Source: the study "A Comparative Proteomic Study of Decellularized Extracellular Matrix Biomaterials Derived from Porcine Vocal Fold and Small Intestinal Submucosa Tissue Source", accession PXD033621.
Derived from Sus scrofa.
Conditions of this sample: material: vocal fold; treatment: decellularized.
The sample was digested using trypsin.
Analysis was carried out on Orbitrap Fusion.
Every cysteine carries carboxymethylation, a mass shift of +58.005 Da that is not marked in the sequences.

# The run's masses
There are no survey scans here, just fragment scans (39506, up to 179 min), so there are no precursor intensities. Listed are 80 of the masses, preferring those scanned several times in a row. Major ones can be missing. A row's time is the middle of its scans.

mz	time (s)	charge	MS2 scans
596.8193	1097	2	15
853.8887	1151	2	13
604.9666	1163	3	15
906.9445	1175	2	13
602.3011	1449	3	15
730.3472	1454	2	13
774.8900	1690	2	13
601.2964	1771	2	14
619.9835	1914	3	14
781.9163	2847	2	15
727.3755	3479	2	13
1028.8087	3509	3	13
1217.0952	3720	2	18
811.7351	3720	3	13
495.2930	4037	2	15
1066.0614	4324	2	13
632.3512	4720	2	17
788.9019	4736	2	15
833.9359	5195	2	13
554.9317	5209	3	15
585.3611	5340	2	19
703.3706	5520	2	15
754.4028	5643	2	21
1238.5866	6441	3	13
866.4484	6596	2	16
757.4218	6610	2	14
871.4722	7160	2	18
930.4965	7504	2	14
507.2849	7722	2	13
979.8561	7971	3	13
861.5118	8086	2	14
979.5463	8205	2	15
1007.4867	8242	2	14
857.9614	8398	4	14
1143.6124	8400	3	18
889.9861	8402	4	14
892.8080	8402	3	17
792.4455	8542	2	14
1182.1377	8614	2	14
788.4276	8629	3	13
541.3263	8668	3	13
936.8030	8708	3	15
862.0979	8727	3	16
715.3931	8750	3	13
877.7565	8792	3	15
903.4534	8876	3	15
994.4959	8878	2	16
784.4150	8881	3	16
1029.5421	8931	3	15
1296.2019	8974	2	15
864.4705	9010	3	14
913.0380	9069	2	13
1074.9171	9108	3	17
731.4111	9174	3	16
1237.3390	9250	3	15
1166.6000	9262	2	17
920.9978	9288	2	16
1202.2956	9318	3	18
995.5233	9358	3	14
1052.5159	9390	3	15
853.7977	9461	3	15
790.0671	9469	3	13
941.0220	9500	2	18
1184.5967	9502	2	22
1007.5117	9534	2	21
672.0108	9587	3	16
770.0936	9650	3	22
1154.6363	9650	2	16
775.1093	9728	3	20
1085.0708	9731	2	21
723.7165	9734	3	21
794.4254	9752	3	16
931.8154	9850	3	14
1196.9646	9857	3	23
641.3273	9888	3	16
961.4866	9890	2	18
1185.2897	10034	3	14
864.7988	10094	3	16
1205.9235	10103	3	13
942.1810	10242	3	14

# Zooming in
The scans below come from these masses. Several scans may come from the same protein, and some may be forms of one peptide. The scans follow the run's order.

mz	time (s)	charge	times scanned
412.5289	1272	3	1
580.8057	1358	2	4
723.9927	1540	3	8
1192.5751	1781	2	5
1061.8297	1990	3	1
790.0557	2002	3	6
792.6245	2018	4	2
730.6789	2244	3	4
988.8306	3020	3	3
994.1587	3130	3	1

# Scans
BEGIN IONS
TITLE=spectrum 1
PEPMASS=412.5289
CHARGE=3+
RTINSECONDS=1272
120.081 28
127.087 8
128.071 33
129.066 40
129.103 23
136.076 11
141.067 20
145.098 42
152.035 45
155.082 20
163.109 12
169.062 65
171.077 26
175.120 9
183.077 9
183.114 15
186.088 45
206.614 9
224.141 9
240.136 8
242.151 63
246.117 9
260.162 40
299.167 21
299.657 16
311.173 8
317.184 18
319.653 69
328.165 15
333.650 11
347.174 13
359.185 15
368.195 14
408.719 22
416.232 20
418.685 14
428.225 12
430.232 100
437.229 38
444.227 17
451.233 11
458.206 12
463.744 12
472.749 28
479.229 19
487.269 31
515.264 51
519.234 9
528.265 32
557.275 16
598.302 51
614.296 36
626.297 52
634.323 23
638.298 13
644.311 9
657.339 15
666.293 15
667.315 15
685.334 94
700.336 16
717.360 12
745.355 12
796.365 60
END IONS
Interpreted peaks: 260.162 = y2, 317.184 = y3, 430.232 = y4, 634.323 = y6, 186.088 = b2, 129.103 = y1-H2O, 242.151 = y2-H2O, 717.360 = y7-CH4SO, 169.062 = b2-NH3, 120.081 = imm F
Likeliest peptide: GQP[+15.9949]GVM[+15.9949]GFP[+15.9949]GP[+15.9949]K
Estimated confidence: 0.40
Next best: something unlisted - 0.60

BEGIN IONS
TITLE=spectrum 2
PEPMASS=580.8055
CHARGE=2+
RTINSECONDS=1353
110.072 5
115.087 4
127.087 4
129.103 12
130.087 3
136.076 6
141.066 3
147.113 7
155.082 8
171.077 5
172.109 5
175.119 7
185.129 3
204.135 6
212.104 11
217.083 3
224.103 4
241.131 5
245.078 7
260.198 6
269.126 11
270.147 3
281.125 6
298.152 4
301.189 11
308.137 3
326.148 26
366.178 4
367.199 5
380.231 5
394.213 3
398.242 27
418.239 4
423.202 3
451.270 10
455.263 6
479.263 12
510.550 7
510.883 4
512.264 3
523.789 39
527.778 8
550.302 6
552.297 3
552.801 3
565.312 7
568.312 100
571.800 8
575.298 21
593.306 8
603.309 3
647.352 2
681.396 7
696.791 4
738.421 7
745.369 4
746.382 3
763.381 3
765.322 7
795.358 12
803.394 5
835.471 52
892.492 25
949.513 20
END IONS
Interpreted peaks: 147.113 = y1, 204.135 = y2, 301.189 = y3, 398.242 = y4, 455.263 = y5, 568.312 = y6, 681.396 = y7, 738.421 = y8, 835.471 = y9, 418.239 = y9++, 892.492 = y10, 949.513 = y11, 523.789 = y12++, 552.297 = y13++, 212.104 = b3, 269.126 = b4, 326.148 = b5, 423.202 = b6, 593.306 = b8, 763.381 = b10, 129.103 = y1-H2O, 130.087 = y1-NH3, 380.231 = y4-H2O, 308.137 = b5-H2O, 575.298 = b8-H2O, 745.369 = b10-H2O, 241.131 = a4, 298.152 = a5, 565.312 = a8, 571.800 = precursor-H2O++, 127.087 = internal-GP-CO, 155.082 = internal-GP, 171.077 = internal-P[+15.9949]G, 366.178 = internal-PGGPG, 479.263 = internal-PGGPGL, 552.801 = y13++ iso1
Likeliest peptide: GGPGGPGLP[+15.9949]GPPGK
Estimated confidence: 0.90

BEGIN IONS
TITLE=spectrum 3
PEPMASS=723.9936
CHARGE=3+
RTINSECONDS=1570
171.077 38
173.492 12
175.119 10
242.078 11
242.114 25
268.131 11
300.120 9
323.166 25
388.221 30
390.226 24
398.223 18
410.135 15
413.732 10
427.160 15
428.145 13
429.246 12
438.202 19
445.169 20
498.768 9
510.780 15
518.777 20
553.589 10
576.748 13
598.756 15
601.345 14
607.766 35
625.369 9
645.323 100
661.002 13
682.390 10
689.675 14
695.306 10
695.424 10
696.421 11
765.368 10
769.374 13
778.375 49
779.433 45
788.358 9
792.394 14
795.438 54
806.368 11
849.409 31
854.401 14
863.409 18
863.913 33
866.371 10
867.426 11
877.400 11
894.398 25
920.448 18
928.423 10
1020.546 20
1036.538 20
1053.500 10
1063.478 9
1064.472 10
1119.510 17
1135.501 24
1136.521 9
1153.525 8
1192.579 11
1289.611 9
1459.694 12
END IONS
Interpreted peaks: 388.221 = y4, 645.323 = y7, 323.166 = y7++, 792.394 = y8, 849.409 = y9, 920.448 = y10, 778.375 = y17++, 863.409 = y19++, 445.169 = b5, 769.374 = y17-H2O++, 854.401 = y19-H2O++, 242.078 = b3-H2O, 427.160 = b5-H2O, 428.145 = b5-NH3, 242.114 = internal-P[+15.9949]GA, 268.131 = internal-P[+15.9949]GP, 438.202 = internal-P[+15.9949]GPP[+15.9949]G, 863.913 = y19++ iso1
Likeliest peptide: GSDGQP[+15.9949]GPP[+15.9949]GPP[+15.9949]GTAGFP[+15.9949]GSP[+15.9949]GAK
Estimated confidence: 0.25
Next best: GSDGQP[+15.9949]GPPGP[+15.9949]P[+15.9949]GTAGFP[+15.9949]GSP[+15.9949]GAK - 0.10; something unlisted - 0.65
Localization is not certain.

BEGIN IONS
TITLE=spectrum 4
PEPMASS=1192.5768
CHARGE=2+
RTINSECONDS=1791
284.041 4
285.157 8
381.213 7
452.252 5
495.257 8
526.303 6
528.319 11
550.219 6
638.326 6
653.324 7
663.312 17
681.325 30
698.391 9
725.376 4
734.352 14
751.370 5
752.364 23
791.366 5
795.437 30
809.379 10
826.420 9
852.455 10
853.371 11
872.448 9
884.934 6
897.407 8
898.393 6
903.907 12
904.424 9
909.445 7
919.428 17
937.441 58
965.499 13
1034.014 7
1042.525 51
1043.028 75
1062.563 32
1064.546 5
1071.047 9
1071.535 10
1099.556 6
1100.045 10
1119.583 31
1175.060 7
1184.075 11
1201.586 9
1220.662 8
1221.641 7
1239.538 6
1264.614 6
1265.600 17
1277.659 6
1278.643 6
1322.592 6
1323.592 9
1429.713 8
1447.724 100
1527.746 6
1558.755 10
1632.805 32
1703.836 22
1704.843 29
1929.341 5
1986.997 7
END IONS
Interpreted peaks: 528.319 = y5, 698.391 = y7, 795.437 = y8, 852.455 = y9, 965.499 = y10, 1062.563 = y11, 1119.583 = y12, 1277.659 = y14, 1447.724 = y16, 1632.805 = y18, 1703.836 = y19, 1986.997 = y22, 1042.525 = y23++, 1071.047 = y24++, 1099.556 = y25++, 681.325 = b8, 752.364 = b9, 809.379 = b10, 937.441 = b11, 1265.600 = b15, 1322.592 = b16, 1429.713 = y16-H2O, 1558.755 = y17-NH3, 1034.014 = y23-NH3++, 550.219 = b7-H2O, 663.312 = b8-H2O, 734.352 = b9-H2O, 791.366 = b10-H2O, 919.428 = b11-H2O, 653.324 = a8, 909.445 = a11, 1184.075 = precursor-NH3++, 285.157 = internal-QGV, 381.213 = internal-PP[+15.9949]GI, 452.252 = internal-PP[+15.9949]GIA, 1043.028 = y23++ iso1, 1323.592 = b16 iso1, 1704.843 = y19 iso1
Likeliest peptide: GEGGPP[+15.9949]GIAGQP[+15.9949]GGTGPP[+15.9949]GPP[+15.9949]GPQGVK
Estimated confidence: 0.70
Next best: something unlisted - 0.30

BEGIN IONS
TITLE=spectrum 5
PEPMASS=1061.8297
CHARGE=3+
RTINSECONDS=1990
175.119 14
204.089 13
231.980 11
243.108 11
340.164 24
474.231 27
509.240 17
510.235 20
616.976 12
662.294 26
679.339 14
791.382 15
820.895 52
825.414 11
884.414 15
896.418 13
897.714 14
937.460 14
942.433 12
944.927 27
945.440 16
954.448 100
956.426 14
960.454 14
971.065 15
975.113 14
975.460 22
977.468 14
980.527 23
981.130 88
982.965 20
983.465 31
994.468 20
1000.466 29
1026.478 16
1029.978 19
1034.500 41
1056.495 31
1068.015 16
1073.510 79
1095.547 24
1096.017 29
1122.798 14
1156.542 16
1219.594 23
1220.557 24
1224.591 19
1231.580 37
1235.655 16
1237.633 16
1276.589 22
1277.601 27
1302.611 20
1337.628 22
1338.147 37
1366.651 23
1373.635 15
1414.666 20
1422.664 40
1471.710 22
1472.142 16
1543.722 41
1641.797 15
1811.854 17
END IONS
Interpreted peaks: 175.119 = y1, 474.231 = y4, 662.294 = y6, 960.454 = y9, 1073.510 = y10, 1231.580 = y12, 1302.611 = y13, 954.448 = y20++, 982.965 = y21++, 1224.591 = y27++, 1337.628 = y29++, 1422.664 = y31++, 243.108 = b4, 340.164 = b5, 510.235 = b7, 1219.594 = b15, 1276.589 = b16, 1373.635 = b17, 1543.722 = b19, 820.895 = b20++, 942.433 = y9-H2O, 1056.495 = y10-NH3, 1156.542 = y11-H2O, 945.440 = y20-H2O++, 509.240 = b13-H2O++, 983.465 = y21++ iso1, 1277.601 = b16 iso1
Likeliest peptide: GGAGPP[+15.9949]GPEGGKGP[+15.9949]AGPP[+15.9949]GPP[+15.9949]GAAGTP[+15.9949]GLQGMP[+15.9949]GER
Estimated confidence: 0.25
Next best: GGAGPP[+15.9949]GP[+15.9949]EGGKGPAGPP[+15.9949]GPP[+15.9949]GAAGTP[+15.9949]GLQGMP[+15.9949]GER - 0.05; something unlisted - 0.70
Localization is not certain.

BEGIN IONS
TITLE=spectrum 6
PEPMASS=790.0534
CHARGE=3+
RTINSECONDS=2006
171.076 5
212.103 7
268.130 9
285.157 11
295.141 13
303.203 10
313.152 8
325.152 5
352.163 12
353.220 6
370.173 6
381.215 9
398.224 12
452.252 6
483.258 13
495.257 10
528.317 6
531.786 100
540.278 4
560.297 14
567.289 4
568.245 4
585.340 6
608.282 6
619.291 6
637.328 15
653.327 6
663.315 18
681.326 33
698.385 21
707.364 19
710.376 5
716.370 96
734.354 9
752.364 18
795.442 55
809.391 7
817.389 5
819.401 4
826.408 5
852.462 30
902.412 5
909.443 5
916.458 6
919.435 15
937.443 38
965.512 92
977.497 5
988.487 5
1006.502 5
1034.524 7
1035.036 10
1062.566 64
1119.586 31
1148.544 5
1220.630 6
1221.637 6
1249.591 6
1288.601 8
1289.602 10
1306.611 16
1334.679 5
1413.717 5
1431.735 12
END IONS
Interpreted peaks: 303.203 = y3, 528.317 = y5, 585.340 = y6, 698.385 = y7, 795.442 = y8, 398.224 = y8++, 852.462 = y9, 965.512 = y10, 483.258 = y10++, 1062.566 = y11, 531.786 = y11++, 1119.586 = y12, 560.297 = y12++, 1220.630 = y13, 1334.679 = y15, 1431.735 = y16, 716.370 = y16++, 1034.524 = y23++, 568.245 = b7, 681.326 = b8, 752.364 = b9, 809.391 = b10, 937.443 = b11, 1148.544 = b14, 1249.591 = b15, 1306.611 = b16, 1413.717 = y16-H2O, 707.364 = y16-H2O++, 977.497 = y22-NH3++, 663.315 = b8-H2O, 734.354 = b9-H2O, 919.435 = b11-H2O, 1288.601 = b16-H2O, 653.327 = a8, 909.443 = a11, 171.076 = internal-P[+15.9949]G, 212.103 = internal-GGP, 268.130 = internal-GPP[+15.9949], 285.157 = internal-QGV, 313.152 = internal-PGGT, 325.152 = internal-GGPP[+15.9949], 370.173 = internal-PGGTG, 381.215 = internal-PP[+15.9949]GI, 452.252 = internal-PP[+15.9949]GIA, 540.278 = internal-P[+15.9949]GIAGQ, 1221.637 = y13 iso1, 1289.602 = b16-H2O iso1
Likeliest peptide: GEGGPP[+15.9949]GIAGQPGGTGPP[+15.9949]GPP[+15.9949]GPQGVK
Estimated confidence: 0.65
Next best: something unlisted - 0.35

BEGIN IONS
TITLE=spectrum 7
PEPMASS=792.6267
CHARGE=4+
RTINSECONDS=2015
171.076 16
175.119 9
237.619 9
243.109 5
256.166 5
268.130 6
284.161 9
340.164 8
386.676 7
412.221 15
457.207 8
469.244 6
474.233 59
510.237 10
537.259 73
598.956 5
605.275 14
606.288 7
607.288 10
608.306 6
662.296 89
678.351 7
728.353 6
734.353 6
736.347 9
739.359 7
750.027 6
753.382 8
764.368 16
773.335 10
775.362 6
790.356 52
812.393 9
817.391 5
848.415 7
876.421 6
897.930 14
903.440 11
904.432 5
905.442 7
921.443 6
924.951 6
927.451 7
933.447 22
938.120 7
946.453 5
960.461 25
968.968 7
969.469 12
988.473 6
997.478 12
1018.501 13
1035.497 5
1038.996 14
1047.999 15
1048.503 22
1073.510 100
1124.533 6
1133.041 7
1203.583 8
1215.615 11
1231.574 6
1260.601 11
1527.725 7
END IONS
Interpreted peaks: 175.119 = y1, 474.233 = y4, 237.619 = y4++, 605.275 = y5, 662.296 = y6, 790.356 = y7, 903.440 = y8, 960.461 = y9, 1073.510 = y10, 537.259 = y10++, 1231.574 = y12, 243.109 = b4, 340.164 = b5, 510.237 = b7, 607.288 = b8, 1035.497 = b13, 1203.583 = b15, 1260.601 = b16, 1527.725 = b19, 764.368 = b19++, 897.930 = b22++, 933.447 = b23++, 968.968 = b24++, 997.478 = b25++, 1047.999 = b26++, 1133.041 = b28++, 457.207 = y4-NH3, 773.335 = y7-NH3, 386.676 = y7-H2O++, 988.473 = b25-H2O++, 1038.996 = b26-H2O++, 1124.533 = b28-NH3++, 171.076 = internal-P[+15.9949]G, 268.130 = internal-GPP[+15.9949], 284.161 = internal-P[+15.9949]GL, 412.221 = internal-P[+15.9949]GLQ, 469.244 = internal-PEGGK, 969.469 = b24++ iso1, 1048.503 = b26++ iso1
Likeliest peptide: GGAGPP[+15.9949]GPEGGKGPAGPP[+15.9949]GPP[+15.9949]GAAGTP[+15.9949]GLQGMP[+15.9949]GER
Estimated confidence: 0.55
Next best: GGAGPP[+15.9949]GPEGGKGPAGP[+15.9949]P[+15.9949]GPPGAAGTP[+15.9949]GLQGMP[+15.9949]GER - 0.10; GGAGPP[+15.9949]GPEGGKGPAGPP[+15.9949]GP[+15.9949]PGAAGTP[+15.9949]GLQGMP[+15.9949]GER - 0.05; something unlisted - 0.30
Localization is not certain.

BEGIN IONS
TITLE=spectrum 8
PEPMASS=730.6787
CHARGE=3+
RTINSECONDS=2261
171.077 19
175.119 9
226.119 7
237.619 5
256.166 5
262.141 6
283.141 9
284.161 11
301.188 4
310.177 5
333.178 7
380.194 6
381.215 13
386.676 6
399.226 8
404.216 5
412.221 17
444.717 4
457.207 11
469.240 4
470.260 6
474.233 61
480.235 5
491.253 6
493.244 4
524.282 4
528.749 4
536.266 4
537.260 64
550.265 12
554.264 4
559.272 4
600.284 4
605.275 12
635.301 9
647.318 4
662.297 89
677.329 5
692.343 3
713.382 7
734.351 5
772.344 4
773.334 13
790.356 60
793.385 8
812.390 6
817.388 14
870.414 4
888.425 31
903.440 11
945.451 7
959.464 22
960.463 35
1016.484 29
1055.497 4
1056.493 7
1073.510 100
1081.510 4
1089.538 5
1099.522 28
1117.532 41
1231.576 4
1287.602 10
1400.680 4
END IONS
Interpreted peaks: 175.119 = y1, 474.233 = y4, 237.619 = y4++, 605.275 = y5, 662.297 = y6, 790.356 = y7, 903.440 = y8, 960.463 = y9, 1073.510 = y10, 537.260 = y10++, 1231.576 = y12, 226.119 = b3, 283.141 = b4, 380.194 = b5, 493.244 = b6, 550.265 = b7, 647.318 = b8, 817.388 = b10, 888.425 = b11, 959.464 = b12, 1016.484 = b13, 1117.532 = b14, 1287.602 = b16, 1400.680 = b17, 457.207 = y4-NH3, 772.344 = y7-H2O, 773.334 = y7-NH3, 386.676 = y7-H2O++, 1055.497 = y10-H2O, 1056.493 = y10-NH3, 528.749 = y10-NH3++, 945.451 = y20-H2O++, 870.414 = b11-H2O, 1099.522 = b14-H2O, 1089.538 = a14, 171.077 = internal-P[+15.9949]G, 284.161 = internal-P[+15.9949]GL, 412.221 = internal-P[+15.9949]GLQ, 469.240 = internal-P[+15.9949]GLQG, 600.284 = internal-P[+15.9949]GLQGM
Likeliest peptide: GPAGPP[+15.9949]GPP[+15.9949]GAAGTP[+15.9949]GLQGMP[+15.9949]GER
Estimated confidence: 0.75
Next best: something unlisted - 0.25

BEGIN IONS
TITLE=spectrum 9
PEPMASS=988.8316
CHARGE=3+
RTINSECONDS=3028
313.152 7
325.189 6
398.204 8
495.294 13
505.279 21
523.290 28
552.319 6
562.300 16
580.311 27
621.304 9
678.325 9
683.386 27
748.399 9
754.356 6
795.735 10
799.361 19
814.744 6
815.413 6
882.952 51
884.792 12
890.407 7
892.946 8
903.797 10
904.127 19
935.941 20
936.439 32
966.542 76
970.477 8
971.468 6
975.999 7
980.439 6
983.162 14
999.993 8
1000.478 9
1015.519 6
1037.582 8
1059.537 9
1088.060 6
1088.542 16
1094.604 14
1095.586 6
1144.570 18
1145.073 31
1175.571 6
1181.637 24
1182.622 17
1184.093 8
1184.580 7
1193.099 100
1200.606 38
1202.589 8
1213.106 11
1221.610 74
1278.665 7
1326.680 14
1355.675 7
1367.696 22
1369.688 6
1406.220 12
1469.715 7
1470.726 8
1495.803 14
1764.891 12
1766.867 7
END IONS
Interpreted peaks: 683.386 = y7, 966.542 = y10, 1037.582 = y11, 1094.604 = y12, 1181.637 = y13, 1367.696 = y15, 1495.803 = y16, 748.399 = y16++, 1764.891 = y19, 882.952 = y19++, 1059.537 = y23++, 1088.060 = y24++, 1144.570 = y25++, 1193.099 = y26++, 1221.610 = y27++, 1326.680 = y29++, 903.797 = y30+++, 313.152 = b4, 523.290 = b6, 580.311 = b7, 1015.519 = b12, 1200.606 = b14, 1469.715 = b17, 999.993 = b23++, 1184.093 = y26-H2O++, 1184.580 = y26-NH3++, 1213.106 = y27-NH3++, 505.279 = b6-H2O, 562.300 = b7-H2O, 495.294 = a6, 552.319 = a7, 983.162 = precursor-NH3+++, 325.189 = internal-GPIG, 398.204 = internal-PGDK, 904.127 = y30+++ iso1, 1145.073 = y25++ iso1, 1470.726 = b17 iso1
Likeliest peptide: GPTGPIGPP[+15.9949]GPAGQPGDKGESGAP[+15.9949]GLP[+15.9949]GIAGPR
Estimated confidence: 0.35
Next best: something unlisted - 0.65

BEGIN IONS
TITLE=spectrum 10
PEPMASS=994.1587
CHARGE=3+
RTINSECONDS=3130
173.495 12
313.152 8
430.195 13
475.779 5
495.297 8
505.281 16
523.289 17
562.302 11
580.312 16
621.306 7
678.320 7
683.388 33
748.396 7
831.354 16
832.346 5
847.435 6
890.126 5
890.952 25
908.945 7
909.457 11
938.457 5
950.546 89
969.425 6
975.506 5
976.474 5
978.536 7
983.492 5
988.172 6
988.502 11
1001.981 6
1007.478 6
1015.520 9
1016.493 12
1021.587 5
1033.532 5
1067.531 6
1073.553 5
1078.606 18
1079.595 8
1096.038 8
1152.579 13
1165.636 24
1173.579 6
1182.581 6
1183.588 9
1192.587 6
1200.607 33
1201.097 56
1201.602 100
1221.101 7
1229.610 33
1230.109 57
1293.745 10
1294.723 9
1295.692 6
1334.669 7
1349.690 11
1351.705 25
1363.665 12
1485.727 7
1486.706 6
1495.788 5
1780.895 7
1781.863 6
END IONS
Interpreted peaks: -
Likeliest peptide: unidentified

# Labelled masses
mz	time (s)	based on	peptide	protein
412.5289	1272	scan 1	GQP[+15.9949]GVM[+15.9949]GFP[+15.9949]GP[+15.9949]K (only a guess)	COL3A1, if the peptide is right
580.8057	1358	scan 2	GGPGGPGLP[+15.9949]GPPGK	COL3A1
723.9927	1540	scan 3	GSDGQP[+15.9949]GPP[+15.9949]GPP[+15.9949]GTAGFP[+15.9949]GSP[+15.9949]GAK (only a guess)	COL3A1, if the peptide is right
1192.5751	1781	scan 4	GEGGPP[+15.9949]GIAGQP[+15.9949]GGTGPP[+15.9949]GPP[+15.9949]GPQGVK (uncertain)	COL3A1, if the peptide is right
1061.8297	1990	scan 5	GGAGPP[+15.9949]GPEGGKGP[+15.9949]AGPP[+15.9949]GPP[+15.9949]GAAGTP[+15.9949]GLQGMP[+15.9949]GER (only a guess)	COL3A1, if the peptide is right
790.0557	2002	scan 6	GEGGPP[+15.9949]GIAGQPGGTGPP[+15.9949]GPP[+15.9949]GPQGVK (uncertain)	COL3A1, if the peptide is right
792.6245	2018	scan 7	GGAGPP[+15.9949]GPEGGKGPAGPP[+15.9949]GPP[+15.9949]GAAGTP[+15.9949]GLQGMP[+15.9949]GER (uncertain)	COL3A1, if the peptide is right
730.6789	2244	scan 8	GPAGPP[+15.9949]GPP[+15.9949]GAAGTP[+15.9949]GLQGMP[+15.9949]GER (uncertain)	COL3A1, if the peptide is right
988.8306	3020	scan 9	GPTGPIGPP[+15.9949]GPAGQPGDKGESGAP[+15.9949]GLP[+15.9949]GIAGPR (only a guess)	COL3A1, if the peptide is right
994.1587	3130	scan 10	unknown	-